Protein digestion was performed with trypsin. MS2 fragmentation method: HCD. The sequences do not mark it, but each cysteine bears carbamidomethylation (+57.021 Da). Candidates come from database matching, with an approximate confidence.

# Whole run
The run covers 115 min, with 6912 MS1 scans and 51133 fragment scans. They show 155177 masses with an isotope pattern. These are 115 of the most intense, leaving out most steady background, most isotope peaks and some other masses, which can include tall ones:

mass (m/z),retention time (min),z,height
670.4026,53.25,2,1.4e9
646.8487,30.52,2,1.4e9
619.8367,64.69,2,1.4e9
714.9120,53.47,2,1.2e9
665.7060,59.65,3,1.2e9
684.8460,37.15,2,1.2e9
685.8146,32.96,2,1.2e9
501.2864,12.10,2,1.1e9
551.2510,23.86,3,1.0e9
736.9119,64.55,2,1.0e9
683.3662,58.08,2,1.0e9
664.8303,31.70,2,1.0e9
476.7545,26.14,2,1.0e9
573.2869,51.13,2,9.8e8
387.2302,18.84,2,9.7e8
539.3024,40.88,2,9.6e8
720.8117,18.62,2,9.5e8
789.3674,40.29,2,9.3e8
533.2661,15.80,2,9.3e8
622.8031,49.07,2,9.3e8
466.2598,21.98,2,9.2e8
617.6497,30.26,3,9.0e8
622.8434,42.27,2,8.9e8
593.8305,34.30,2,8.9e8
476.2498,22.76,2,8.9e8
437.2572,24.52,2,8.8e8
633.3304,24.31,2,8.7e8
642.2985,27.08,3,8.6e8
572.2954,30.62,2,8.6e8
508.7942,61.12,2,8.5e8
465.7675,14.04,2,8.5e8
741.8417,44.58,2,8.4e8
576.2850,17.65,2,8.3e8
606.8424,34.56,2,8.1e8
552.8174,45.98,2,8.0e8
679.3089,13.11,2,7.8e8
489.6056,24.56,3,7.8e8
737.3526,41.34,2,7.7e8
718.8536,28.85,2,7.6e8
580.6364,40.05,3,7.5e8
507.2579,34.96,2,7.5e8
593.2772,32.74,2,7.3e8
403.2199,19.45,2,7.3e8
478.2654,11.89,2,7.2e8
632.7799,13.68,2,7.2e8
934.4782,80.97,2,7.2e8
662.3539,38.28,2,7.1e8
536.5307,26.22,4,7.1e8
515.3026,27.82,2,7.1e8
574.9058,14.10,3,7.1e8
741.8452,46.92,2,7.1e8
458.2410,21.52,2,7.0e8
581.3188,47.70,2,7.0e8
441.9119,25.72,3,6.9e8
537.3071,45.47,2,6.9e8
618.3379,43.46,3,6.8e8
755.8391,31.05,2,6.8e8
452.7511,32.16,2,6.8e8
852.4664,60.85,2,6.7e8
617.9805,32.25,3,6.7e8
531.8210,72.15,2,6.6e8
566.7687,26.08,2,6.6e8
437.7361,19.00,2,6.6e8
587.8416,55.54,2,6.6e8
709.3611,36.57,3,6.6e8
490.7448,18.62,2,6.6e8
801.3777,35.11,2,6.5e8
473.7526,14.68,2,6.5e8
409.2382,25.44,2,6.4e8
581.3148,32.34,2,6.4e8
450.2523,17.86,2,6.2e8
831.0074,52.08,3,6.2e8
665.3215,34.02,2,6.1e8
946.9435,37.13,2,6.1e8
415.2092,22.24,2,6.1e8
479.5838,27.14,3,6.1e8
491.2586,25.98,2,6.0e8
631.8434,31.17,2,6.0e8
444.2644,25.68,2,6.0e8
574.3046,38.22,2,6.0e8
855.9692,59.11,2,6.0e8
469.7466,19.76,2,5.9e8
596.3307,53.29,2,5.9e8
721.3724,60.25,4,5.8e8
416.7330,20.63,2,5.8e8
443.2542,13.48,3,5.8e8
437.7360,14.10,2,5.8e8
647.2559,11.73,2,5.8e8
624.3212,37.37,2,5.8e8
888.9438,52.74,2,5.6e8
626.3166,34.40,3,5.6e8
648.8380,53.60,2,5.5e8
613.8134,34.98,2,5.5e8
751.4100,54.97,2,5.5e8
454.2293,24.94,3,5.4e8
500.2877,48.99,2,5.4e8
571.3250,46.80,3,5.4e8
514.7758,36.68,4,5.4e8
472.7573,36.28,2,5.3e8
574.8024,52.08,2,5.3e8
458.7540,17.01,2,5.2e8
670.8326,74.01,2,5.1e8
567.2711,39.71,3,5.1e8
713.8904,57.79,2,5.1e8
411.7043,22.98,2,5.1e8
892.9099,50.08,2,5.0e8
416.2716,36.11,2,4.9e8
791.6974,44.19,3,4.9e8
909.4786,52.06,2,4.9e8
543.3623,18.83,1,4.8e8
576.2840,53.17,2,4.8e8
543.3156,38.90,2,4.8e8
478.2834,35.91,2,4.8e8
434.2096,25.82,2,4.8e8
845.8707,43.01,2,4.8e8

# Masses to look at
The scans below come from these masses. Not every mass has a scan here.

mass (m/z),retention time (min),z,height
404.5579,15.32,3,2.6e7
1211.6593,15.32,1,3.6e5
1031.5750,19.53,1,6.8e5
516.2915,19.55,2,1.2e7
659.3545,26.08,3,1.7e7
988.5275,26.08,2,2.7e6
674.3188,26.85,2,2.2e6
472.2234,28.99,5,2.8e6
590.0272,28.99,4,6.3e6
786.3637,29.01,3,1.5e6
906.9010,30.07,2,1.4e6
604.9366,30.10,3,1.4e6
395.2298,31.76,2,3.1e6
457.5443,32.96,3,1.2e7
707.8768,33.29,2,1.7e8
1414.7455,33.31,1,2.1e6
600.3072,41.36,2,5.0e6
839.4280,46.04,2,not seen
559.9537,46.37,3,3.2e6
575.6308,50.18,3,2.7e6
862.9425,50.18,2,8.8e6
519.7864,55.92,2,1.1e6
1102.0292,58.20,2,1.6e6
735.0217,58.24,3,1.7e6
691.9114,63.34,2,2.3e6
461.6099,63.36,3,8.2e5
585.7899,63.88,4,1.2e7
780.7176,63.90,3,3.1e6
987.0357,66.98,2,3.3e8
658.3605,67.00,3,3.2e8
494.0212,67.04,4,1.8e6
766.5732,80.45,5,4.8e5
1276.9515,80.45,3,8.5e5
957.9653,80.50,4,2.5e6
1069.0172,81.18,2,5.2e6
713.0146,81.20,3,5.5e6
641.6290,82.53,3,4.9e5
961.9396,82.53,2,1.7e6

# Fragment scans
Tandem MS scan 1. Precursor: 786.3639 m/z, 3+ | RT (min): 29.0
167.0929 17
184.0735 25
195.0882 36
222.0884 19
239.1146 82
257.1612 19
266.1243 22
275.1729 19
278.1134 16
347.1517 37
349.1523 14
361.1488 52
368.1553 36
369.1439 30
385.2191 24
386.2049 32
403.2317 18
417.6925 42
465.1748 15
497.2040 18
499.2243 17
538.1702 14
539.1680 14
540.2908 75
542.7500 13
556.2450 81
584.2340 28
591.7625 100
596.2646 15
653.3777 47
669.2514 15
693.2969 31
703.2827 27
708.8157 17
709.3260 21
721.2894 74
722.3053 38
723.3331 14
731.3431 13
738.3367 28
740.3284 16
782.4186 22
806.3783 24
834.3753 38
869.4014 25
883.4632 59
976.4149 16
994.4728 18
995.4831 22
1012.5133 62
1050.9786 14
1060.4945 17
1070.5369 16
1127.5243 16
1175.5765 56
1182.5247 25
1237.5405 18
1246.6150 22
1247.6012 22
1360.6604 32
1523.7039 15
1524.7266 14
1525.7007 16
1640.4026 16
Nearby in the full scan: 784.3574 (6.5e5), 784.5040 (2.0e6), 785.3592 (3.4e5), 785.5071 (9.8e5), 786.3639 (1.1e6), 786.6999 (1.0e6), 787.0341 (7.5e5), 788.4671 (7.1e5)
Plausible peptides:
- THEESHIYNAYETEIHQQK [99%]
Peak annotations: b2 at 239.1146, y2-H2O at 257.1612, int. HQ at 266.1243, y2 at 275.1729, int. YN at 278.1134, int. YNA at 349.1523, b6²⁺ at 361.1488, b3 at 368.1553, y3-H2O at 385.2191, y3-NH3 at 386.2049, y3 at 403.2317, b7²⁺ at 417.6925, b4 at 497.2040, b8²⁺ at 499.2243, y4 at 540.2908, b9²⁺ at 556.2450, b5 at 584.2340, b10²⁺ at 591.7625, y5 at 653.3777, a6 at 693.2969, b6-H2O at 703.2827, b6 at 721.2894, y6 at 782.4186, a7 at 806.3783, b7 at 834.3753, y7 at 883.4632, y16²⁺ at 995.4831, y8 at 1012.5133, y17-H2O²⁺ at 1050.9786, y9 at 1175.5765, b10 at 1182.5247, y10 at 1246.6150, y11 at 1360.6604, y12 at 1523.7039

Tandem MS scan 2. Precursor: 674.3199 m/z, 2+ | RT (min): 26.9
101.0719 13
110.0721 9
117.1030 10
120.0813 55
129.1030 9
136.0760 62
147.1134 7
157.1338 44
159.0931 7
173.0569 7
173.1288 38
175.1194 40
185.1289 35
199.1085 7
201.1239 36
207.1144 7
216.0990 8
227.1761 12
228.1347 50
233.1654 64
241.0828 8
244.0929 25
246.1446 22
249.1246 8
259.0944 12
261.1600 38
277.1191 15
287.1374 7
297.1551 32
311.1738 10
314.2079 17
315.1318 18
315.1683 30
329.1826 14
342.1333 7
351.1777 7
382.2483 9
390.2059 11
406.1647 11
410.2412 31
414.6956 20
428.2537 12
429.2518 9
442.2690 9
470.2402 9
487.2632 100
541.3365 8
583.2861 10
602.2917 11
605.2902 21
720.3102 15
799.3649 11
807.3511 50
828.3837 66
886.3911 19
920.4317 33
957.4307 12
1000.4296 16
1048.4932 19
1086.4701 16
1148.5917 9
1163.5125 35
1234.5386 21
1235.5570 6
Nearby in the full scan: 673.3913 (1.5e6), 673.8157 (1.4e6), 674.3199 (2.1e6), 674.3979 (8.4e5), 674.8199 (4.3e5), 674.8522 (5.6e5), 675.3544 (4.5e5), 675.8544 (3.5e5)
Plausible peptides:
- IADGALSDSEVDR [90%]
Peak annotations: a2 at 157.1338, y1 at 175.1194, b2 at 185.1289, int. ADG at 244.0929, int. ADGA at 315.1318, int. GALS at 329.1826, y5 at 605.2902, y6 at 720.3102, y7 at 807.3511, y8 at 920.4317, y10 at 1048.4932, y11 at 1163.5125
Further peaks fit a co-eluting peptide: IFEEPEDPQSR (2+, m/z 673.81): b2 at 261.1600, b3 at 390.2059, y4 at 487.2632, y5 at 602.2917, y7 at 828.3837, y8 at 957.4307, y9 at 1086.4701

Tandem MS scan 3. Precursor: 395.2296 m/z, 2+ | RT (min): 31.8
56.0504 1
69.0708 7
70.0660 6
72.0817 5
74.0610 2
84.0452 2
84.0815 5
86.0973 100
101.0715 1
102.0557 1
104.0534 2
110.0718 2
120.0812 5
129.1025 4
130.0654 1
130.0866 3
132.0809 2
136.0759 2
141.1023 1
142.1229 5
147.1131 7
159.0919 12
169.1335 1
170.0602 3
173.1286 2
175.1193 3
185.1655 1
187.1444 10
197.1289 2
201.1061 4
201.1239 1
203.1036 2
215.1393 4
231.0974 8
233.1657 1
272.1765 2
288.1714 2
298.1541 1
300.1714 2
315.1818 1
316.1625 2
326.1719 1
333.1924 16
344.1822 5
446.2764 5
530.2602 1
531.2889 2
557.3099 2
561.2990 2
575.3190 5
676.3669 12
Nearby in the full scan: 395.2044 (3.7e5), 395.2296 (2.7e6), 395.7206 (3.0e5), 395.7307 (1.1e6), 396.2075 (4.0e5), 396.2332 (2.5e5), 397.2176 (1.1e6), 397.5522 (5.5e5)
Plausible peptides:
- ITEALSR [40%]
- ITETVAR [20%]
Another sequence also explains some of the peaks.
Peak annotations (top candidate): T immonium at 74.0610, E-H2O immonium at 84.0452, L/I immonium at 86.0973, E immonium at 102.0557, int. LS-CO at 173.1286, y1 at 175.1193, a2 at 187.1444, b2-H2O at 197.1289, int. LS at 201.1239, int. TE-CO at 203.1036, b2 at 215.1393, int. TE at 231.0974, b3-H2O at 326.1719, b3 at 344.1822, y4 at 446.2764, y5-H2O at 557.3099, y5 at 575.3190, y6 at 676.3669

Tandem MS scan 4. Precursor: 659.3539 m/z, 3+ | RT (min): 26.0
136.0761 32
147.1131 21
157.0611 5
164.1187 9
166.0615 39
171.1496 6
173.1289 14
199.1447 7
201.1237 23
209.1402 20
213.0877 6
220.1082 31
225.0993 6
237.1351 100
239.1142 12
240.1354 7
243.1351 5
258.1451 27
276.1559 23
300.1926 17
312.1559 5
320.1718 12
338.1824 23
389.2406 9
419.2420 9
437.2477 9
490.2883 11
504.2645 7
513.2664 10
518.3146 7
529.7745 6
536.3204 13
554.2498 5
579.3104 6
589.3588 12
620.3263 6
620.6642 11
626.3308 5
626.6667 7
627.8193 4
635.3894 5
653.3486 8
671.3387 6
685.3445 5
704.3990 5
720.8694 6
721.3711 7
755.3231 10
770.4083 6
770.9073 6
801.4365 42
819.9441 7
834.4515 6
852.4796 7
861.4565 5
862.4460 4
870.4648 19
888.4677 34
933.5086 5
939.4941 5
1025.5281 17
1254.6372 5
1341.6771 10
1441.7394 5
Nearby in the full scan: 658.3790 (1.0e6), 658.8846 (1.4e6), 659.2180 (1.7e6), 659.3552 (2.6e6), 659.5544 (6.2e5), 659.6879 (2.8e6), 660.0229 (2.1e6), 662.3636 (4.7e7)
Plausible peptides:
- VHTVVVSTQHSPDVTLEK [99%]
Peak annotations: y1 at 147.1131, int. VV-CO at 171.1496, int. TV-CO at 173.1289, int. VV at 199.1447, int. TV at 201.1237, a2 at 209.1402, int. PD at 213.0877, int. HS at 225.0993, b2 at 237.1351, int. HT at 239.1142, int. LE at 243.1351, y2-H2O at 258.1451, y2 at 276.1559, int. TVV at 300.1926, int. PDV at 312.1559, b3-H2O at 320.1718, b3 at 338.1824, y3 at 389.2406, b4-H2O at 419.2420, b4 at 437.2477, y4 at 490.2883, y9-H2O²⁺ at 504.2645, y9²⁺ at 513.2664, b5-H2O at 518.3146, b5 at 536.3204, b11-H2O²⁺ at 579.3104, y5 at 589.3588, y17³⁺ at 626.3308, y17³⁺+i at 626.6667, y11²⁺ at 627.8193, b6 at 635.3894, prec-H2O³⁺ at 653.3486, y12²⁺ at 671.3387, b13-H2O²⁺ at 685.3445, y13²⁺ at 720.8694, y13²⁺+i at 721.3711, y14²⁺ at 770.4083, y14²⁺+i at 770.9073, y7 at 801.4365, y15²⁺ at 819.9441, y16-H2O²⁺ at 861.4565, y16²⁺ at 870.4648, y8 at 888.4677, b9-H2O at 933.5086, y9 at 1025.5281, y11 at 1254.6372, y12 at 1341.6771

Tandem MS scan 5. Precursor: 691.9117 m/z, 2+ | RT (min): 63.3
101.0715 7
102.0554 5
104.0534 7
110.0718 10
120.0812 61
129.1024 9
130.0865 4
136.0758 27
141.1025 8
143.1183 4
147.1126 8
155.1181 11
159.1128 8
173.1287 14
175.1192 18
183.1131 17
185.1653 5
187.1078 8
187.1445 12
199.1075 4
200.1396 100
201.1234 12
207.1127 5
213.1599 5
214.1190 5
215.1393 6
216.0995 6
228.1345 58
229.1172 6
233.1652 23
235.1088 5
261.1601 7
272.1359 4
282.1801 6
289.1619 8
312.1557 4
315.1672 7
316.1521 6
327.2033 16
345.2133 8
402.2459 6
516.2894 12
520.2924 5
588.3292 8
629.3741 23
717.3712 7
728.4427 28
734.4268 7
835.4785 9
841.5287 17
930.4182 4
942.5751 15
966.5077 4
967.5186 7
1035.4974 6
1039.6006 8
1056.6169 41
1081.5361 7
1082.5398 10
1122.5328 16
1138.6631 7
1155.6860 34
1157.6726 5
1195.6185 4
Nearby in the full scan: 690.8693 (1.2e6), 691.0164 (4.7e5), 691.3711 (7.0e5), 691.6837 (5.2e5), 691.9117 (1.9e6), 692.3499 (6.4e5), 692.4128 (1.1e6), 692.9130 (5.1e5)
Plausible peptides:
- NIVNTLVLNLNR [99%]
Peak annotations: y1 at 175.1192, int. IV-CO at 185.1653, int. TL-CO at 187.1445, a2 at 200.1396, int. IV at 213.1599, int. VN at 214.1190, int. TL at 215.1393, int. NT at 216.0995, b2 at 228.1345, y2-NH3 at 272.1359, y2 at 289.1619, int. VNT at 315.1672, b3 at 327.2033, y3 at 402.2459, y4 at 516.2894, y5 at 629.3741, y6 at 728.4427, y7 at 841.5287, y8 at 942.5751, y9-NH3 at 1039.6006, y9 at 1056.6169, y10-NH3 at 1138.6631, y10 at 1155.6860

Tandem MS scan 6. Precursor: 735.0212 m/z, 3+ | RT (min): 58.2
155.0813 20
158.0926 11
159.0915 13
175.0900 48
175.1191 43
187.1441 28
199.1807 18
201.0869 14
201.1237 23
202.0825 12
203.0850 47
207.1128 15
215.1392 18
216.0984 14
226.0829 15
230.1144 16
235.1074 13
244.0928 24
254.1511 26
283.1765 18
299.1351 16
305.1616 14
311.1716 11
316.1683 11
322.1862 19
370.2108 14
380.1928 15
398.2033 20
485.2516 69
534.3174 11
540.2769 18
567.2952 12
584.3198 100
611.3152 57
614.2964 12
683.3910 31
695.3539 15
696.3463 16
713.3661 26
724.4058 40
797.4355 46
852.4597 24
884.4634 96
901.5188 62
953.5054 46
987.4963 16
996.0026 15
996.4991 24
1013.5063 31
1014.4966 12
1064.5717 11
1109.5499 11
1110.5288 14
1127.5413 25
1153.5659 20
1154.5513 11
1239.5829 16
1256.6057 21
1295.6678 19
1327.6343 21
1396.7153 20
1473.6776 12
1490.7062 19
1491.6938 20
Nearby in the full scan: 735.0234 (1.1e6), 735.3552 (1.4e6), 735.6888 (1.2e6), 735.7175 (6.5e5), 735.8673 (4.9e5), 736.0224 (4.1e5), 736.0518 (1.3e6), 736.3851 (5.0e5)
Plausible peptides:
- AMLSGPGVYAENESNVVYFR [99%]
Peak annotations: int. GP at 155.0813, y1-NH3 at 158.0926, a2 at 175.0900, y1 at 175.1191, int. AE at 201.0869, int. LS at 201.1237, int. SN at 202.0825, b2 at 203.0850, int. YA-CO at 207.1128, int. EN-CO at 216.0984, int. EN-H2O at 226.0829, int. YA at 235.1074, int. EN at 244.0928, int. PGV at 254.1511, int. SGPG at 299.1351, y2-NH3 at 305.1616, int. GPGV at 311.1716, b3 at 316.1683, y2 at 322.1862, y3 at 485.2516, y4-NH3 at 567.2952, y4 at 584.3198, b7 at 614.2964, y5 at 683.3910, b8-H2O at 695.3539, b8 at 713.3661, y6 at 797.4355, y7 at 884.4634, y8 at 1013.5063, y9-H2O at 1109.5499, y9-NH3 at 1110.5288, y9 at 1127.5413, y10-NH3 at 1239.5829, y10 at 1256.6057, y11 at 1327.6343, y12-NH3 at 1473.6776, y12 at 1490.7062
Further peaks fit a co-eluting peptide: LTGTLEGHTGWVTQIATYTR (3+, m/z 735.72): b2 at 215.1392, y4 at 540.2769, y5 at 611.3152, y7 at 852.4597, y8 at 953.5054, b11 at 1153.5659, y11 at 1295.6678, y12 at 1396.7153

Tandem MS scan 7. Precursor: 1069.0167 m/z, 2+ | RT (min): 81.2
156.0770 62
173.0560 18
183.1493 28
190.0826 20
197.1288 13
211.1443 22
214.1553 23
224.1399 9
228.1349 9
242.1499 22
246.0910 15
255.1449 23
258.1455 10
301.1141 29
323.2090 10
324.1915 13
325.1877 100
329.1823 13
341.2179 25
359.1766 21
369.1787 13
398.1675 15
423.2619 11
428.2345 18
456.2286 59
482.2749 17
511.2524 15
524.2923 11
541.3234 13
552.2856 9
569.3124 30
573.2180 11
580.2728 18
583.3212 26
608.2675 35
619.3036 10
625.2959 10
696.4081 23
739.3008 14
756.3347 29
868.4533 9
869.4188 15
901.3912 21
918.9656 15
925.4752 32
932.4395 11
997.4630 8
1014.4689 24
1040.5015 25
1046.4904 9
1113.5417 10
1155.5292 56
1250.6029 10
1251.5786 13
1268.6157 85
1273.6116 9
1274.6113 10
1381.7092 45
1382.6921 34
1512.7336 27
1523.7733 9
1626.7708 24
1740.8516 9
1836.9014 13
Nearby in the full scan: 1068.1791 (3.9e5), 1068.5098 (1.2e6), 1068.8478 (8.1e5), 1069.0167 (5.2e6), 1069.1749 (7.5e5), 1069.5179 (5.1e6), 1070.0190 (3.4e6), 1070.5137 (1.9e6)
Plausible peptides:
- DGQPLNMILDDGGDLTNLVH [99%]
Peak annotations: y1 at 156.0770, b2 at 173.0560, int. PL-CO at 183.1493, int. PL at 211.1443, int. LN at 228.1349, int. NM at 246.0910, y2 at 255.1449, b3 at 301.1141, int. PLN at 325.1877, int. LTN at 329.1823, int. LNM at 359.1766, b4 at 398.1675, int. PLNM at 456.2286, y4 at 482.2749, b5 at 511.2524, int. PLNMI at 569.3124, y5 at 583.3212, b6-NH3 at 608.2675, b6 at 625.2959, y6 at 696.4081, b7 at 756.3347, y8 at 868.4533, b8 at 869.4188, y17²⁺ at 918.9656, y9 at 925.4752, y10 at 1040.5015, y11 at 1155.5292, y12-H2O at 1250.6029, b12-H2O at 1251.5786, y12 at 1268.6157, y13 at 1381.7092, y14 at 1512.7336, y15 at 1626.7708

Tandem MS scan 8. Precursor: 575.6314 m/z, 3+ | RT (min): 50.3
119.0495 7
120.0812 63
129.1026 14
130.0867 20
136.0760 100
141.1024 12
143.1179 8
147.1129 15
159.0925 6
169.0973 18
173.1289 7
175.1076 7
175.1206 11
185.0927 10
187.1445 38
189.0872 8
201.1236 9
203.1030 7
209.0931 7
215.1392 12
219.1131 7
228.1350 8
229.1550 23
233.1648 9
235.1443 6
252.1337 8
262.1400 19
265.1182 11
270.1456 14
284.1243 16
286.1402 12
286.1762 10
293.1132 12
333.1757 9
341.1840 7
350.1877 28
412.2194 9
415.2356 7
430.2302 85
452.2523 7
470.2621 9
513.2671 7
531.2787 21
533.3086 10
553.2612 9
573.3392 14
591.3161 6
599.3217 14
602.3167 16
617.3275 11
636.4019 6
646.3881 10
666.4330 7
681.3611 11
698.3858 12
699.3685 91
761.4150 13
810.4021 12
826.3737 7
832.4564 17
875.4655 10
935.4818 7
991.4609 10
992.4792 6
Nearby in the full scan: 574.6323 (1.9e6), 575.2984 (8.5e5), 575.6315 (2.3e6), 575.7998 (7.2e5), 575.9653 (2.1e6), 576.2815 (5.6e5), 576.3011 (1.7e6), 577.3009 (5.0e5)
Plausible peptides:
- TTTLAFVYEPATPADK [99%]
Peak annotations: F immonium at 120.0812, y1-H2O at 129.1026, y1-NH3 at 130.0867, Y immonium at 136.0760, int. PA-CO at 141.1024, y1 at 147.1129, int. PA at 169.0973, a2 at 175.1076, b2-H2O at 185.0927, int. TL-CO at 187.1445, b2 at 203.1030, int. TL at 215.1392, int. AF at 219.1131, int. PAT-H2O at 252.1337, y2 at 262.1400, int. YE-CO at 265.1182, int. PAT at 270.1456, int. PAD at 284.1243, b3-H2O at 286.1402, int. TLA at 286.1762, int. YE at 293.1132, y3 at 333.1757, y7-H2O²⁺ at 341.1840, y7²⁺ at 350.1877, y4-H2O at 412.2194, y4 at 430.2302, b5-H2O at 470.2621, y5-H2O at 513.2671, y5 at 531.2787, int. PATPAD at 553.2612, y6 at 602.3167, b6-H2O at 617.3275, y7-H2O at 681.3611, y7 at 699.3685, y8-H2O at 810.4021

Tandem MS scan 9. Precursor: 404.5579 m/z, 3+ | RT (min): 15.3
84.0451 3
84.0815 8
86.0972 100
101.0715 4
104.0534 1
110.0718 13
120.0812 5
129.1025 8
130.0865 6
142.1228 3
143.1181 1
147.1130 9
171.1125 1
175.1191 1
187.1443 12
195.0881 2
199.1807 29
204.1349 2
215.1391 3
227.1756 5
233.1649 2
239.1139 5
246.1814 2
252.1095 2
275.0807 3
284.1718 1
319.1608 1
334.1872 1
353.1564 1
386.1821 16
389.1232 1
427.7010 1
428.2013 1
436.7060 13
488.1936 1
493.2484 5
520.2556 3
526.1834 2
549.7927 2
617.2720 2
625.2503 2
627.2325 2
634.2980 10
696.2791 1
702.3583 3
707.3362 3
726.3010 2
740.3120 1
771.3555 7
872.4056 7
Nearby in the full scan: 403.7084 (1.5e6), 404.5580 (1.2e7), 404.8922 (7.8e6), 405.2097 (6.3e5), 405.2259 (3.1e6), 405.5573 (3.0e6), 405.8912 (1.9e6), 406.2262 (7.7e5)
Plausible peptides:
- LIITHNCNVK [99%]
Peak annotations: K-NH3 immonium at 84.0815, L/I immonium at 86.0972, H immonium at 110.0718, y1-H2O at 129.1025, y1-NH3 at 130.0865, y1 at 147.1130, int. IT-CO at 187.1443, a2 at 199.1807, int. IT at 215.1391, b2 at 227.1756, int. TH at 239.1139, y2 at 246.1814, int. HN at 252.1095, int. NC at 275.0807, int. THN at 353.1564, y6²⁺ at 386.1821, int. NCN at 389.1232, y7-H2O²⁺ at 427.7010, y7²⁺ at 436.7060, int. NCNV at 488.1936, y8²⁺ at 493.2484, y4 at 520.2556, int. HNCN at 526.1834, y9²⁺ at 549.7927, y5-NH3 at 617.2720, y5 at 634.2980, y6 at 771.3555, y7 at 872.4056

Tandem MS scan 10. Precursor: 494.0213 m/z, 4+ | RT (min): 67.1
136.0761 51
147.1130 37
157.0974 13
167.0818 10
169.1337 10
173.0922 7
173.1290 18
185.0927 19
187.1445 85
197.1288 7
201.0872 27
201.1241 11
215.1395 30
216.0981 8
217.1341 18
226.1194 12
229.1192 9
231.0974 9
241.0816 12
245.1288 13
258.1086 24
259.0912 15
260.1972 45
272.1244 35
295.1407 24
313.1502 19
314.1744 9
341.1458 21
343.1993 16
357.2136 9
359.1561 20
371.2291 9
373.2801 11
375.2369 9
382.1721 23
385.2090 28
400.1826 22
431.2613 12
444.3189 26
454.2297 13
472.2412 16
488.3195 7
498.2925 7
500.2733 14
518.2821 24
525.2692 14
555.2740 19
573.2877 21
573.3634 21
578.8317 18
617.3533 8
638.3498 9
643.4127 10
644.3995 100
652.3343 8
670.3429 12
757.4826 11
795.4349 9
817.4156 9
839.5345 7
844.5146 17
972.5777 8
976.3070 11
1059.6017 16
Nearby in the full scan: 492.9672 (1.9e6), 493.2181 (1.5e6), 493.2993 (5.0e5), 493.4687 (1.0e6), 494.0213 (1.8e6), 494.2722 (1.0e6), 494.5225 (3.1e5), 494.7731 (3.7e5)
Plausible peptides:
- TIQETPFPSQSIAEALIK [99%]
Peak annotations: y1 at 147.1130, int. PS-CO at 157.0974, int. PS-H2O at 167.0818, int. AE-CO at 173.0922, int. SI-CO at 173.1290, int. PS at 185.0927, y3²⁺ at 187.1445, b2-H2O at 197.1288, int. AE at 201.0872, int. SI at 201.1241, b2 at 215.1395, int. SQ at 216.0981, int. PF-CO at 217.1341, int. ET at 231.0974, int. PF at 245.1288, int. QE at 258.1086, y2 at 260.1972, int. AEA at 272.1244, int. PSQ-H2O at 295.1407, int. PSQ at 313.1502, int. IAE at 314.1744, int. QET-H2O at 341.1458, b3 at 343.1993, int. QET at 359.1561, y3 at 373.2801, int. IAEA at 385.2090, int. PSQS at 400.1826, y4 at 444.3189, b4-H2O at 454.2297, b4 at 472.2412, b5-H2O at 555.2740, b5 at 573.2877, y5 at 573.3634, y11²⁺ at 578.8317, y6 at 644.3995, b6-H2O at 652.3343, b6 at 670.3429, y7 at 757.4826, b7 at 817.4156, y8 at 844.5146, y9 at 972.5777, y10 at 1059.6017

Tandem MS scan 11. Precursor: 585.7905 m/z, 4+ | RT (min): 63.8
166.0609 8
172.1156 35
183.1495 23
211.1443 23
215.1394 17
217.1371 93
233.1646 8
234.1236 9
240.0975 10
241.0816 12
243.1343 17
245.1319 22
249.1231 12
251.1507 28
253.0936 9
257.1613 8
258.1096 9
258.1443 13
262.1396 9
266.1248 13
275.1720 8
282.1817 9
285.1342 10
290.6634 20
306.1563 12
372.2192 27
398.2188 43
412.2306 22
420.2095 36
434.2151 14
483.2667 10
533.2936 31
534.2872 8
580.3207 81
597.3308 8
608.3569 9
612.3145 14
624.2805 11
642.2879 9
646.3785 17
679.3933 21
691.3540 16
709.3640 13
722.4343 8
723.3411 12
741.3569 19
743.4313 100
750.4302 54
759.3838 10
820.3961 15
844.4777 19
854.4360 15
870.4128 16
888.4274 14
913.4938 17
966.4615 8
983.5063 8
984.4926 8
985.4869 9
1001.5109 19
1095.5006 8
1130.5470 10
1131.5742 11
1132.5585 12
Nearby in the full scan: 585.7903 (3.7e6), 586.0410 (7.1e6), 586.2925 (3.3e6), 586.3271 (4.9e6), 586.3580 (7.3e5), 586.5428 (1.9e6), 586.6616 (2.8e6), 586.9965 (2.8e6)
Plausible peptides:
- MLEFIDHVFLEEQEPAHQK [99%]
Peak annotations: a2 at 217.1371, b2 at 245.1319, y2-H2O at 257.1613, y2-NH3 at 258.1443, y2 at 275.1720, y5²⁺ at 290.6634, int. PAH at 306.1563, y3 at 412.2306, int. PAHQ at 434.2151, y4 at 483.2667, y5 at 580.3207, y6-H2O at 691.3540, y6 at 709.3640, y7-NH3 at 820.3961, y8 at 966.4615, b8 at 985.4869, y9 at 1095.5006, b9 at 1132.5585
Further peaks fit a co-eluting peptide: IHFPLAAYTPLISADK (3+, m/z 586.33): b2 at 251.1507, y2 at 262.1396, b3 at 398.2188, y4 at 420.2095, y5 at 533.2936, b5 at 608.3569, y6 at 646.3785, b6 at 679.3933, y7 at 743.4313, b7 at 750.4302, y8 at 844.4777, b8 at 913.4938

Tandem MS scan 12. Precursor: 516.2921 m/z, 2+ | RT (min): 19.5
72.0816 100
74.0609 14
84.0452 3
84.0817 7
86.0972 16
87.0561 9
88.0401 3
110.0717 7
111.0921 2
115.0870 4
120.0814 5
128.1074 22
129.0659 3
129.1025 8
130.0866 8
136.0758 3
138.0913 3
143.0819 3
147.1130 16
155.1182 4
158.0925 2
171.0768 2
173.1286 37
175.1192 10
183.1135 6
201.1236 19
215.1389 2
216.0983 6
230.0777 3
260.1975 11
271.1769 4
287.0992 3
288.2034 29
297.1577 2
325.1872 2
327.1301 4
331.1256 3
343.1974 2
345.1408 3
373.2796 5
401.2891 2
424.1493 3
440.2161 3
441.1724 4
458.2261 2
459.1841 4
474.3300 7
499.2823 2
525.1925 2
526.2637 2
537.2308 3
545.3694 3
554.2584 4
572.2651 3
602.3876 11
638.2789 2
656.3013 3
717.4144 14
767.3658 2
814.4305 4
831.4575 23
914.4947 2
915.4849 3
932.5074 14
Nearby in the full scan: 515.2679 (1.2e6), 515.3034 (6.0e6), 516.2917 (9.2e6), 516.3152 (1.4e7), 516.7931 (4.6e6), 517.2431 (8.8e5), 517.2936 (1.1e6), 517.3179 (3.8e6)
Plausible peptides:
- VTNDGATILK [99%]
Peak annotations: V immonium at 72.0816, T immonium at 74.0609, K-NH3 immonium at 84.0817, L/I immonium at 86.0972, N immonium at 87.0561, D immonium at 88.0401, int. GA at 129.0659, y1-H2O at 129.1025, y1-NH3 at 130.0866, y1 at 147.1130, a2 at 173.1286, b2-H2O at 183.1135, b2 at 201.1236, int. TI at 215.1389, int. TN at 216.0983, int. ND at 230.0777, y2 at 260.1975, int. NDG at 287.0992, b3-H2O at 297.1577, int. TND at 331.1256, int. GATI at 343.1974, int. DGAT at 345.1408, y3 at 373.2796, y4 at 474.3300, y5 at 545.3694, y6 at 602.3876, y7 at 717.4144, y8-NH3 at 814.4305, y8 at 831.4575, y9-H2O at 914.4947, y9-NH3 at 915.4849, y9 at 932.5074

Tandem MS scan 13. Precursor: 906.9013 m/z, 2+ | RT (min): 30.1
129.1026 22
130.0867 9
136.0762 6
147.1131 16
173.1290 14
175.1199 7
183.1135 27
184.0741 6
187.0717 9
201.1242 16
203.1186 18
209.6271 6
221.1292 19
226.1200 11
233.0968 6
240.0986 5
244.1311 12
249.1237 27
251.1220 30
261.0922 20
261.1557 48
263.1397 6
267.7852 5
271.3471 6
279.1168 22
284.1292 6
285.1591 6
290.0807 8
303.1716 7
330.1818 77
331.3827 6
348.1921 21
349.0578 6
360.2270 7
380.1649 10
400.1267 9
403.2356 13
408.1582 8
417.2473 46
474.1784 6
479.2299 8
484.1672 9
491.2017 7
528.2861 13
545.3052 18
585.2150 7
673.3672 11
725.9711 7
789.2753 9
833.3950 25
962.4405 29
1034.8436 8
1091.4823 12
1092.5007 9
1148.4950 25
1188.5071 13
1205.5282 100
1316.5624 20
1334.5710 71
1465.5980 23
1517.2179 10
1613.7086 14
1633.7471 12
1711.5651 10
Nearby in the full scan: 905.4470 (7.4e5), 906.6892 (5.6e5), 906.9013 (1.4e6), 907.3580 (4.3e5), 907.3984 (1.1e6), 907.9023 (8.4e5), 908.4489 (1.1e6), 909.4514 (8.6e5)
Plausible peptides:
- VTFMEGGEECQQGVNK [99%]
Peak annotations: y1-H2O at 129.1026, y1-NH3 at 130.0867, y1 at 147.1131, a2 at 173.1290, b2-H2O at 183.1135, int. EG at 187.0717, b2 at 201.1242, int. TF-CO at 221.1292, int. ME-CO at 233.0968, y2-NH3 at 244.1311, int. TF at 249.1237, int. FM-CO at 251.1220, int. ME at 261.0922, y2 at 261.1557, int. FM at 279.1168, int. QGV at 285.1591, int. EC at 290.0807, b3-H2O at 330.1818, b3 at 348.1921, y3 at 360.2270, int. TFM at 380.1649, int. FME at 408.1582, y4 at 417.2473, int. CQQG at 474.1784, b4 at 479.2299, y5-NH3 at 528.2861, y5 at 545.3052, y6 at 673.3672, y7 at 833.3950, y8 at 962.4405, y9 at 1091.4823, y10 at 1148.4950, y11-NH3 at 1188.5071, y11 at 1205.5282, y12-H2O at 1316.5624, y12 at 1334.5710, y13 at 1465.5980

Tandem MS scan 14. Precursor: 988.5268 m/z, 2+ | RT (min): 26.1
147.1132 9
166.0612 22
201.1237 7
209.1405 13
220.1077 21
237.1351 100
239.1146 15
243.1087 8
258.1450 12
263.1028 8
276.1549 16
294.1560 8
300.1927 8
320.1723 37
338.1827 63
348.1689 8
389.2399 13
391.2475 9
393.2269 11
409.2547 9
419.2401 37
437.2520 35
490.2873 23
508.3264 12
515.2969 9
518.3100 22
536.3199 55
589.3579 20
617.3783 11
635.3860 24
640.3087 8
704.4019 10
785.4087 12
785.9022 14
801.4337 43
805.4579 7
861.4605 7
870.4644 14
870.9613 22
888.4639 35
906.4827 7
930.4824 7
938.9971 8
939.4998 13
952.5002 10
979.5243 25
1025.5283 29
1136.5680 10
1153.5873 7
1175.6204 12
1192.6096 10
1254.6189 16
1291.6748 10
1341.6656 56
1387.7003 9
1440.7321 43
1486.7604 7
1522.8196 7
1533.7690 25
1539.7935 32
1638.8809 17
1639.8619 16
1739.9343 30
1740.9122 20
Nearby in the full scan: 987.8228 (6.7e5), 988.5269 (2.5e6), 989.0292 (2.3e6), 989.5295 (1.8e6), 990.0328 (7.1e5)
Same neutral mass as scan 4, at another charge and at about the same time. Recurring here: scan 4's y3, y4, y5, y7, y8, y9, y12 and y16²⁺.
Plausible peptides:
- VHTVVVSTQHSPDVTLEK [99%]
Peak annotations: y1 at 147.1132, int. TV at 201.1237, a2 at 209.1405, b2 at 237.1351, int. HT at 239.1146, y2-H2O at 258.1450, y2 at 276.1549, int. TVV at 300.1927, b3-H2O at 320.1723, b3 at 338.1827, y3 at 389.2399, a4 at 409.2547, b4-H2O at 419.2401, b4 at 437.2520, y4 at 490.2873, a5 at 508.3264, b5-H2O at 518.3100, b5 at 536.3199, y5 at 589.3579, b6-H2O at 617.3783, b6 at 635.3860, b7-H2O at 704.4019, b15-H2O²⁺ at 785.4087, b15-NH3²⁺ at 785.9022, y7 at 801.4337, b8-H2O at 805.4579, y16-H2O²⁺ at 861.4605, y16²⁺ at 870.4644, y16²⁺+i at 870.9613, y8 at 888.4639, y17-NH3²⁺ at 930.4824, y17²⁺ at 938.9971, y17²⁺+i at 939.4998, prec-H2O²⁺ at 979.5243, y9 at 1025.5283, y10-NH3 at 1136.5680, y10 at 1153.5873, b11 at 1175.6204, y12 at 1341.6656, b13 at 1387.7003, y13 at 1440.7321, b14 at 1486.7604, y14 at 1539.7935, y15 at 1638.8809, y16 at 1739.9343

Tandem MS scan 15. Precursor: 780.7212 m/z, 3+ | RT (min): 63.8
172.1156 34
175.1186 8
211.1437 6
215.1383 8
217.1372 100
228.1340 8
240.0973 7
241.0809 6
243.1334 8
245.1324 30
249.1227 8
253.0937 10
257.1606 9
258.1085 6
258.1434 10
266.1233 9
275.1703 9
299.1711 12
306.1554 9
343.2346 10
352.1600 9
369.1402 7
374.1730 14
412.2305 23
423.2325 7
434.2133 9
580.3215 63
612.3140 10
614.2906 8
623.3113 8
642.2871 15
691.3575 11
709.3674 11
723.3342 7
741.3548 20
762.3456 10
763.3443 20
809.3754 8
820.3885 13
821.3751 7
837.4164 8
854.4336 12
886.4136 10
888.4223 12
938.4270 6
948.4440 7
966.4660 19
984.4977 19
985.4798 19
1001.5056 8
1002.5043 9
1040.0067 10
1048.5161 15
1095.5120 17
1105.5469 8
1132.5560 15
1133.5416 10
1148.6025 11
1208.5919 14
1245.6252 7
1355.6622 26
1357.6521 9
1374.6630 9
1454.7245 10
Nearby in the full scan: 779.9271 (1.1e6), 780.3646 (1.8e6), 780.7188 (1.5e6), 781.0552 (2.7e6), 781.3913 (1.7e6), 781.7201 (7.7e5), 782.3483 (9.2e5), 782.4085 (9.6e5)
Same neutral mass as scan 11, at another charge and at about the same time. Recurring here: scan 11's b8, b9, y2, y3, y5, y6, y8 and y9.
Plausible peptides:
- MLEFIDHVFLEEQEPAHQK [99%]
Peak annotations: int. LE-CO at 215.1383, a2 at 217.1372, int. EQ-H2O at 240.0973, int. LE at 243.1334, b2 at 245.1324, int. DH at 253.0937, y2-H2O at 257.1606, int. EQ at 258.1085, y2-NH3 at 258.1434, int. HQ at 266.1233, y2 at 275.1703, int. PAH at 306.1554, int. DHV at 352.1600, b3 at 374.1730, y3 at 412.2305, int. PAHQ at 434.2133, y5 at 580.3215, b10²⁺ at 623.3113, y6-H2O at 691.3575, y6 at 709.3674, y7-NH3 at 820.3885, y7 at 837.4164, b7 at 886.4136, y8-H2O at 948.4440, y8 at 966.4660, b8 at 985.4798, y17-NH3²⁺ at 1040.0067, y17²⁺ at 1048.5161, y9 at 1095.5120, b9 at 1132.5560, y10 at 1208.5919, b10 at 1245.6252, y11 at 1355.6622, b11 at 1374.6630, y12 at 1454.7245

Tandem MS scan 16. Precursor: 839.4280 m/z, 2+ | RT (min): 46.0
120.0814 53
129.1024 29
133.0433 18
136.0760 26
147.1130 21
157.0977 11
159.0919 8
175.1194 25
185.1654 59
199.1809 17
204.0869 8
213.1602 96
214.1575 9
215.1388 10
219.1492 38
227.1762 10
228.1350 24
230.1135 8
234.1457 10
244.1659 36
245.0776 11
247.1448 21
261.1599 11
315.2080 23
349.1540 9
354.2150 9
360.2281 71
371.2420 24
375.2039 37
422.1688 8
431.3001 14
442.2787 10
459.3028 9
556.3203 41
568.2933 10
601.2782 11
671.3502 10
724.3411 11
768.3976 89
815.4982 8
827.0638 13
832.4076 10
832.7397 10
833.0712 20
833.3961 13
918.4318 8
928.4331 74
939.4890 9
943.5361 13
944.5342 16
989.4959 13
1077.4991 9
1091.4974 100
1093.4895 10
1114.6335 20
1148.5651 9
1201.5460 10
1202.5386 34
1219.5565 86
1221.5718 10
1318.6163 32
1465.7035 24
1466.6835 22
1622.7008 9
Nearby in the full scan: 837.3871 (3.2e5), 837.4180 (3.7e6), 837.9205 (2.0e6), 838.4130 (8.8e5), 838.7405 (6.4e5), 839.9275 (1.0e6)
Plausible peptides:
- VIFVQYCPDNAPVR [99%]
Peak annotations: F immonium at 120.0814, C(cam) immonium at 133.0433, Y immonium at 136.0760, y1 at 175.1194, a2 at 185.1654, b2 at 213.1602, int. FV-CO at 219.1492, int. VQ at 228.1350, int. FV at 247.1448, int. IF at 261.1599, y3-NH3 at 354.2150, b3 at 360.2281, y3 at 371.2420, int. FVQ at 375.2039, a4 at 431.3001, y4 at 442.2787, b4 at 459.3028, y5 at 556.3203, y10-H2O²⁺ at 601.2782, y6 at 671.3502, y12-H2O²⁺ at 724.3411, y7 at 768.3976, y8 at 928.4331, b8-H2O at 989.4959, y9 at 1091.4974, y10-H2O at 1201.5460, y10-NH3 at 1202.5386, y10 at 1219.5565, y11 at 1318.6163, y12 at 1465.7035

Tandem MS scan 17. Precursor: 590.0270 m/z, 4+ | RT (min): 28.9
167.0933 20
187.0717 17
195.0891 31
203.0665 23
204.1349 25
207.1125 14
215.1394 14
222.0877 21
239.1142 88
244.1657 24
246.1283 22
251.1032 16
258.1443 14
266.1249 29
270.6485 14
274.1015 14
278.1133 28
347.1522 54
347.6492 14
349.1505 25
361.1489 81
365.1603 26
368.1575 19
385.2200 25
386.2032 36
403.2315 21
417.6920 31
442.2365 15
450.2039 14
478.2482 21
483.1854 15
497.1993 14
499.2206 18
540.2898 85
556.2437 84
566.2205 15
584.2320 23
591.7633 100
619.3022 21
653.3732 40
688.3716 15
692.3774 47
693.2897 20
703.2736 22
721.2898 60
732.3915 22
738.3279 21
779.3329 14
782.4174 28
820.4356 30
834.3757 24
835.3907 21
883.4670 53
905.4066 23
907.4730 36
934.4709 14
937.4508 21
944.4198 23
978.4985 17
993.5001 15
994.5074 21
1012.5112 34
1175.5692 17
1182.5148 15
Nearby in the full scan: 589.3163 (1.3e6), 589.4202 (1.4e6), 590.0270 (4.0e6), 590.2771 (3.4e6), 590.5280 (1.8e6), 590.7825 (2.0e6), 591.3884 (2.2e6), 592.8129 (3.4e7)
Same neutral mass as scan 1, at another charge and at about the same time. Shared peaks include scan 1's b10²⁺, y3, y4, y5, y6, y7, y8 and y9.
Plausible peptides:
- THEESHIYNAYETEIHQQK [99%]
Peak annotations: b2 at 239.1142, y2-NH3 at 258.1443, int. HQ at 266.1249, y4²⁺ at 270.6485, int. YN at 278.1133, int. YNA at 349.1505, b6²⁺ at 361.1489, b3 at 368.1575, y3-H2O at 385.2200, y3-NH3 at 386.2032, y3 at 403.2315, b7²⁺ at 417.6920, y7²⁺ at 442.2365, int. HEES at 483.1854, b4 at 497.1993, b8²⁺ at 499.2206, y4 at 540.2898, b9²⁺ at 556.2437, b5-H2O at 566.2205, b5 at 584.2320, b10²⁺ at 591.7633, y5 at 653.3732, b6-H2O at 703.2736, b6 at 721.2898, b13-H2O²⁺ at 779.3329, y6 at 782.4174, b7 at 834.3757, y7 at 883.4670, y8 at 1012.5112, y9 at 1175.5692, b10 at 1182.5148

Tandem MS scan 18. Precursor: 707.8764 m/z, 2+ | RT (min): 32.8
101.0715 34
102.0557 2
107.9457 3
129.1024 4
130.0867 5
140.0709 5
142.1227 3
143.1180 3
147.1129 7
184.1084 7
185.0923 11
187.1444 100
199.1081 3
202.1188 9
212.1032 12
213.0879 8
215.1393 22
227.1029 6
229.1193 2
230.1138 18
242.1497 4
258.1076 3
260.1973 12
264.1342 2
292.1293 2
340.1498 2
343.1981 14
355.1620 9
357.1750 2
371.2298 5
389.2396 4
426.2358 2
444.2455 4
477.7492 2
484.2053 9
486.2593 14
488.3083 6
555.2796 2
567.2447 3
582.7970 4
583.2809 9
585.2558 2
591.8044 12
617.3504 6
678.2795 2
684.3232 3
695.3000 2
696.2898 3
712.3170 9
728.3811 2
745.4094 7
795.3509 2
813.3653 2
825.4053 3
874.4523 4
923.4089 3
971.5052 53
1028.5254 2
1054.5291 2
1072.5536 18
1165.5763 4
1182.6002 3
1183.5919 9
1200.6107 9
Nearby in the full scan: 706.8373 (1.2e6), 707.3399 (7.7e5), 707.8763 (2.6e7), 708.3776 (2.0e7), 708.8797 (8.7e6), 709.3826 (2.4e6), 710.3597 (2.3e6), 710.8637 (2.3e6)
Plausible peptides:
- TIQTPEQEVELK [99%]
Peak annotations: Q immonium at 101.0715, E immonium at 102.0557, y1-H2O at 129.1024, y1-NH3 at 130.0867, y1 at 147.1129, a2 at 187.1444, int. TP at 199.1081, int. QT-CO at 202.1188, int. QT-H2O at 212.1032, b2 at 215.1393, int. PE at 227.1029, int. EV at 229.1193, int. QT at 230.1138, int. IQ at 242.1497, int. EQ at 258.1076, y2 at 260.1973, b3 at 343.1981, int. PEQ at 355.1620, int. QEV at 357.1750, y3-H2O at 371.2298, y3 at 389.2396, b4-H2O at 426.2358, b4 at 444.2455, int. PEQE at 484.2053, y8²⁺ at 486.2593, y4 at 488.3083, y10-H2O²⁺ at 591.8044, y5 at 617.3504, int. PEQEVE at 712.3170, y6-NH3 at 728.3811, y6 at 745.4094, y7 at 874.4523, y8 at 971.5052, y9 at 1072.5536, y10-H2O at 1182.6002, y10-NH3 at 1183.5919, y10 at 1200.6107

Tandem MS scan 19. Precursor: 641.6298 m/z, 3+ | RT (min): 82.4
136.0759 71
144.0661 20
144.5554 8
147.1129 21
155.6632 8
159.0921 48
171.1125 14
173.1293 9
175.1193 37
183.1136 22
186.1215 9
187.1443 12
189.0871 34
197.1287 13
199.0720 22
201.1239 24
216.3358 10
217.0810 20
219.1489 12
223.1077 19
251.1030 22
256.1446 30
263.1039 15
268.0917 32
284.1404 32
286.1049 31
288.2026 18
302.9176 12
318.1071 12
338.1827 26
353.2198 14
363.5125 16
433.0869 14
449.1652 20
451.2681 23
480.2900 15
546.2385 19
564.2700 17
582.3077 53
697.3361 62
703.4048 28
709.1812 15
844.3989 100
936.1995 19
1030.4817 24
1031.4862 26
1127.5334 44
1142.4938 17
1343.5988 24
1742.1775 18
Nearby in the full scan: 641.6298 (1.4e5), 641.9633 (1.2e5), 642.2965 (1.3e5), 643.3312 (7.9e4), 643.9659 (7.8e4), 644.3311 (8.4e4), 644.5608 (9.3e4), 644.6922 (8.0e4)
Plausible peptides:
- DTSYISEPWFDMYLR [99%]
Peak annotations: Y immonium at 136.0759, W immonium at 159.0921, int. IS-CO at 173.1293, y1 at 175.1193, int. IS-H2O at 183.1136, a2 at 189.0871, b2-H2O at 199.0720, int. IS at 201.1239, b2 at 217.0810, int. SY-CO at 223.1077, int. SY at 251.1030, int. PW-CO at 256.1446, int. FD at 263.1039, int. PW at 284.1404, b3-H2O at 286.1049, y2 at 288.2026, b4-H2O at 449.1652, y3 at 451.2681, int. PWFD at 546.2385, y8²⁺ at 564.2700, y4 at 582.3077, y5 at 697.3361, y6 at 844.3989, y7 at 1030.4817, y7+i at 1031.4862, y8 at 1127.5334, y10 at 1343.5988

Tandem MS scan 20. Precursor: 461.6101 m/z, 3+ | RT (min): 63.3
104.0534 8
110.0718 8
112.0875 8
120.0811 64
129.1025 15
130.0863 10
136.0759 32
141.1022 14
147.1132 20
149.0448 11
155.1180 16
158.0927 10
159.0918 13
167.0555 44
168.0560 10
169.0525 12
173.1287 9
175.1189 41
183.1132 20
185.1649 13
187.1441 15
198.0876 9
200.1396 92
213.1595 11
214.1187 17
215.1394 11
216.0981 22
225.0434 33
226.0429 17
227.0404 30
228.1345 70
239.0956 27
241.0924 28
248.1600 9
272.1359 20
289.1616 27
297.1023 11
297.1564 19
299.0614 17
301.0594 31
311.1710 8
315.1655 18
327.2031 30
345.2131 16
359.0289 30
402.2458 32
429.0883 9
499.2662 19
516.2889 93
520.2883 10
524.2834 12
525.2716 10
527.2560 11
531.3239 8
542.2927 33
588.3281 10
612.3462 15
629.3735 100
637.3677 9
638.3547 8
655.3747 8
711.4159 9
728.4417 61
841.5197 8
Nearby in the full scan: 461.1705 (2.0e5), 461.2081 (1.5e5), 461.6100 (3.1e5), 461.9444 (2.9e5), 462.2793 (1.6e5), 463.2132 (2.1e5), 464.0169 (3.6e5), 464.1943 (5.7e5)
Same neutral mass as scan 5, at another charge and at about the same time. The peaks in common include scan 5's b3, y1, y2, y3, y4, y5, y6 and y7.
Plausible peptides:
- NIVNTLVLNLNR [99%]
Peak annotations: R-NH3 immonium at 112.0875, y1-NH3 at 158.0927, y1 at 175.1189, int. IV-CO at 185.1649, int. TL-CO at 187.1441, int. NT-H2O at 198.0876, a2 at 200.1396, int. IV at 213.1595, int. VN at 214.1187, int. TL at 215.1394, int. NT at 216.0981, b2 at 228.1345, y2-NH3 at 272.1359, y2 at 289.1616, int. VNT-H2O at 297.1564, int. VNT at 315.1655, b3 at 327.2031, y3 at 402.2458, y4-NH3 at 499.2662, y4 at 516.2889, b5-H2O at 524.2834, b5-NH3 at 525.2716, b5 at 542.2927, y5-NH3 at 612.3462, y5 at 629.3735, b6-H2O at 637.3677, b6-NH3 at 638.3547, b6 at 655.3747, y6-NH3 at 711.4159, y6 at 728.4417, y7 at 841.5197

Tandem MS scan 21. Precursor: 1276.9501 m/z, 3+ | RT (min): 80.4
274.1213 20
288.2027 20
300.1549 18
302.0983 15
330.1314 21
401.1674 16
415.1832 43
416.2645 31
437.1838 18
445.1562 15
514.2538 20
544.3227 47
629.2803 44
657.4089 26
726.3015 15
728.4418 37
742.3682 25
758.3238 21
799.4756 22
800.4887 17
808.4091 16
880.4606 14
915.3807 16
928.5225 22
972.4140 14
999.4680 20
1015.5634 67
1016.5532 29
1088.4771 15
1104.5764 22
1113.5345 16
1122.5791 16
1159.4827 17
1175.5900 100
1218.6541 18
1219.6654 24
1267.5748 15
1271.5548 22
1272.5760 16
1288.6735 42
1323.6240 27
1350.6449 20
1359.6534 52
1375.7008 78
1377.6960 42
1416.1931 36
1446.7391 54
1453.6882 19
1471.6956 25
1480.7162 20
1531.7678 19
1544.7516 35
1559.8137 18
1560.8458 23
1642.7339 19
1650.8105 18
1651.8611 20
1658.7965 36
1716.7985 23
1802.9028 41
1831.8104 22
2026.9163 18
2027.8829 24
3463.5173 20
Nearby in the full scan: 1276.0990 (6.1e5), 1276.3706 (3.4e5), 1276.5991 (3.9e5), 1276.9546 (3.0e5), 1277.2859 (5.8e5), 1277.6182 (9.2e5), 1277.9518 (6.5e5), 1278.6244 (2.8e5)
Plausible peptides:
- LADDVDLEQIANECHGFVGADLASLCSEAALQQIR [99%]
Peak annotations: int. LC at 274.1213, y2 at 288.2027, b3 at 300.1549, int. ADD at 302.0983, int. DDV at 330.1314, int. ADDV at 401.1674, b4 at 415.1832, y3 at 416.2645, int. DDVD at 445.1562, b5 at 514.2538, y4 at 544.3227, b6 at 629.2803, y5 at 657.4089, y6 at 728.4418, b7 at 742.3682, y7 at 799.4756, y8 at 928.5225, b9 at 999.4680, y9 at 1015.5634, y21-NH3²⁺ at 1113.5345, y10 at 1175.5900, y11 at 1288.6735, y24²⁺ at 1323.6240, y25-NH3²⁺ at 1350.6449, y12 at 1375.7008, y13 at 1446.7391, y14 at 1559.8137, y17 at 1802.9028, b18 at 2026.9163

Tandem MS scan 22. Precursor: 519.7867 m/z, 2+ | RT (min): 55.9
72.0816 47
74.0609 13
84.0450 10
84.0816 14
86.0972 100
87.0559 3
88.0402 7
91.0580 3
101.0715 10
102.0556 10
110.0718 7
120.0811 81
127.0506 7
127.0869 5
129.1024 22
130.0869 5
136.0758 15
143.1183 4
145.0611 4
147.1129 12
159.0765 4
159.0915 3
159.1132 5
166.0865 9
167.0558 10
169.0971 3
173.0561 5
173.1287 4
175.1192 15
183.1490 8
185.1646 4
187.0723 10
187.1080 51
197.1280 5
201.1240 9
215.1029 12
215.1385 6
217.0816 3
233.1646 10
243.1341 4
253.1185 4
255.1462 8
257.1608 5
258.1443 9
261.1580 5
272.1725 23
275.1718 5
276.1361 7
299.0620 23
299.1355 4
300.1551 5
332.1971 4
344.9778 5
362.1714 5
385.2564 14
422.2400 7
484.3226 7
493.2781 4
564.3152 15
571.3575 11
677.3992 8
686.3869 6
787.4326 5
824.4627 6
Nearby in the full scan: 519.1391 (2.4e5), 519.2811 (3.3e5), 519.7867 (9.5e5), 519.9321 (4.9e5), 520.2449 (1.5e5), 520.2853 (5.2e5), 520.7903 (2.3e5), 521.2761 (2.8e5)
Plausible peptides:
- DVFLAAFQK [99%]
Peak annotations: V immonium at 72.0816, Q-NH3 immonium at 84.0450, K-NH3 immonium at 84.0816, L/I immonium at 86.0972, a1 at 88.0402, Q immonium at 101.0715, F immonium at 120.0811, y1-H2O at 129.1024, y1-NH3 at 130.0869, y1 at 147.1129, a2 at 187.1080, b2 at 215.1029, int. FL-CO at 233.1646, y2-H2O at 257.1608, y2-NH3 at 258.1443, int. FL at 261.1580, y2 at 275.1718, int. FQ at 276.1361, int. FLA at 332.1971, b3 at 362.1714, y3 at 422.2400, y4 at 493.2781, y5 at 564.3152, y6 at 677.3992, y7 at 824.4627
Further peaks fit a co-eluting peptide: GDGEIEGLTDSVLPR (3+, m/z 519.93): b2 at 173.0561, y1 at 175.1192, y2 at 272.1725, y3 at 385.2564, y4 at 484.3226, y5 at 571.3575, y6 at 686.3869, y7 at 787.4326

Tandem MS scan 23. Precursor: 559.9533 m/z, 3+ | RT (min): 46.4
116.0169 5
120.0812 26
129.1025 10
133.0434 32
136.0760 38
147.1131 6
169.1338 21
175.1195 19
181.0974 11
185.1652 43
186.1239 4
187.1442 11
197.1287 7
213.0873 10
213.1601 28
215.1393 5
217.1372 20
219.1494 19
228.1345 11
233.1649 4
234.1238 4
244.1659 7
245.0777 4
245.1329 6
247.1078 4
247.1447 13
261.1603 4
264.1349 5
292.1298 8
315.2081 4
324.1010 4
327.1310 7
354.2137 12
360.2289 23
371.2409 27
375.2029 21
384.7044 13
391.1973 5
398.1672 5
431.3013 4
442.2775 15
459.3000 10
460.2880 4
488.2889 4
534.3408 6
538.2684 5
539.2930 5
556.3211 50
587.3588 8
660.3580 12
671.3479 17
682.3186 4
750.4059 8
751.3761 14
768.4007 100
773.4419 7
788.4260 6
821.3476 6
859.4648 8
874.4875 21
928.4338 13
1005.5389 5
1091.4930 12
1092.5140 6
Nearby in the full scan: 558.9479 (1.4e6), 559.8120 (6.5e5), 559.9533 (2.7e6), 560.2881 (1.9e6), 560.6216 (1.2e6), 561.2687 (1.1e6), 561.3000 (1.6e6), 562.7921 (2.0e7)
The same neutral mass as scan 16, in a different charge state and at about the same time. The peaks in common include that scan's y1, y3, y4, y5, y6, y7, y8 and y9.
Plausible peptides:
- VIFVQYCPDNAPVR [99%]
Peak annotations: F immonium at 120.0812, C(cam) immonium at 133.0434, Y immonium at 136.0760, int. PV-CO at 169.1338, y1 at 175.1195, a2 at 185.1652, y3²⁺ at 186.1239, int. PV at 197.1287, int. PD at 213.0873, b2 at 213.1601, int. FV-CO at 219.1494, int. VQ at 228.1345, int. IF-CO at 233.1649, int. FV at 247.1447, int. IF at 261.1603, int. QY-CO at 264.1349, int. QY at 292.1298, int. YC at 324.1010, int. PDN at 327.1310, y3-NH3 at 354.2137, b3 at 360.2289, y3 at 371.2409, int. FVQ at 375.2029, y7²⁺ at 384.7044, int. VQY at 391.1973, int. PDNA at 398.1672, a4 at 431.3013, y4 at 442.2775, b4 at 459.3000, int. IFVQ at 488.2889, int. FVQY at 538.2684, y5-NH3 at 539.2930, y5 at 556.3211, b5 at 587.3588, y6 at 671.3479, y7-NH3 at 751.3761, y7 at 768.4007, y8 at 928.4338, y9 at 1091.4930

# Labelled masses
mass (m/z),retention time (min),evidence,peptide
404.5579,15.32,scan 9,LIITHNCNVK
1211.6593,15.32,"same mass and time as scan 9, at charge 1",LIITHNCNVK
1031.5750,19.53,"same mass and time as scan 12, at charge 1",VTNDGATILK
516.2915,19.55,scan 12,VTNDGATILK
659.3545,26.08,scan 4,VHTVVVSTQHSPDVTLEK
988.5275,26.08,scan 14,VHTVVVSTQHSPDVTLEK
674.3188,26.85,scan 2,IADGALSDSEVDR
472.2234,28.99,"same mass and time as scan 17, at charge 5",THEESHIYNAYETEIHQQK
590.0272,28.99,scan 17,THEESHIYNAYETEIHQQK
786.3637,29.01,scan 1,THEESHIYNAYETEIHQQK
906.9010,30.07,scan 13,VTFMEGGEECQQGVNK
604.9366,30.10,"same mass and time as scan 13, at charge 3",VTFMEGGEECQQGVNK
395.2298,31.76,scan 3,ITEALSR (only a guess)
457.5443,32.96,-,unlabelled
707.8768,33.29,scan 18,TIQTPEQEVELK
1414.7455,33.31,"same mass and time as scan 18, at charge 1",TIQTPEQEVELK
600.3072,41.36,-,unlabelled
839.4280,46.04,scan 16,VIFVQYCPDNAPVR
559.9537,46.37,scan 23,VIFVQYCPDNAPVR
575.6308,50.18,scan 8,TTTLAFVYEPATPADK
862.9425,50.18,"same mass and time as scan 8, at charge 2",TTTLAFVYEPATPADK
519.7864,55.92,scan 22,DVFLAAFQK
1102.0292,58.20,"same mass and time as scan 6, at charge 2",AMLSGPGVYAENESNVVYFR
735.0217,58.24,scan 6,AMLSGPGVYAENESNVVYFR
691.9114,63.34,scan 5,NIVNTLVLNLNR
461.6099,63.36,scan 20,NIVNTLVLNLNR
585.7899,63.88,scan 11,MLEFIDHVFLEEQEPAHQK
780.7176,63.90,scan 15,MLEFIDHVFLEEQEPAHQK
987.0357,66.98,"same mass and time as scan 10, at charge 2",TIQETPFPSQSIAEALIK
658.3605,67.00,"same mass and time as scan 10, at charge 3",TIQETPFPSQSIAEALIK
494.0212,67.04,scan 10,TIQETPFPSQSIAEALIK
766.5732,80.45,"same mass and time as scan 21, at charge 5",LADDVDLEQIANECHGFVGADLASLCSEAALQQIR
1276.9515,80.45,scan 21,LADDVDLEQIANECHGFVGADLASLCSEAALQQIR
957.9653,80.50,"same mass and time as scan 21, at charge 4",LADDVDLEQIANECHGFVGADLASLCSEAALQQIR
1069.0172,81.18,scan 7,DGQPLNMILDDGGDLTNLVH
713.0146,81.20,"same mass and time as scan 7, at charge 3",DGQPLNMILDDGGDLTNLVH
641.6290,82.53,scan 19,DTSYISEPWFDMYLR
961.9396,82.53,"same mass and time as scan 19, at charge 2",DTSYISEPWFDMYLR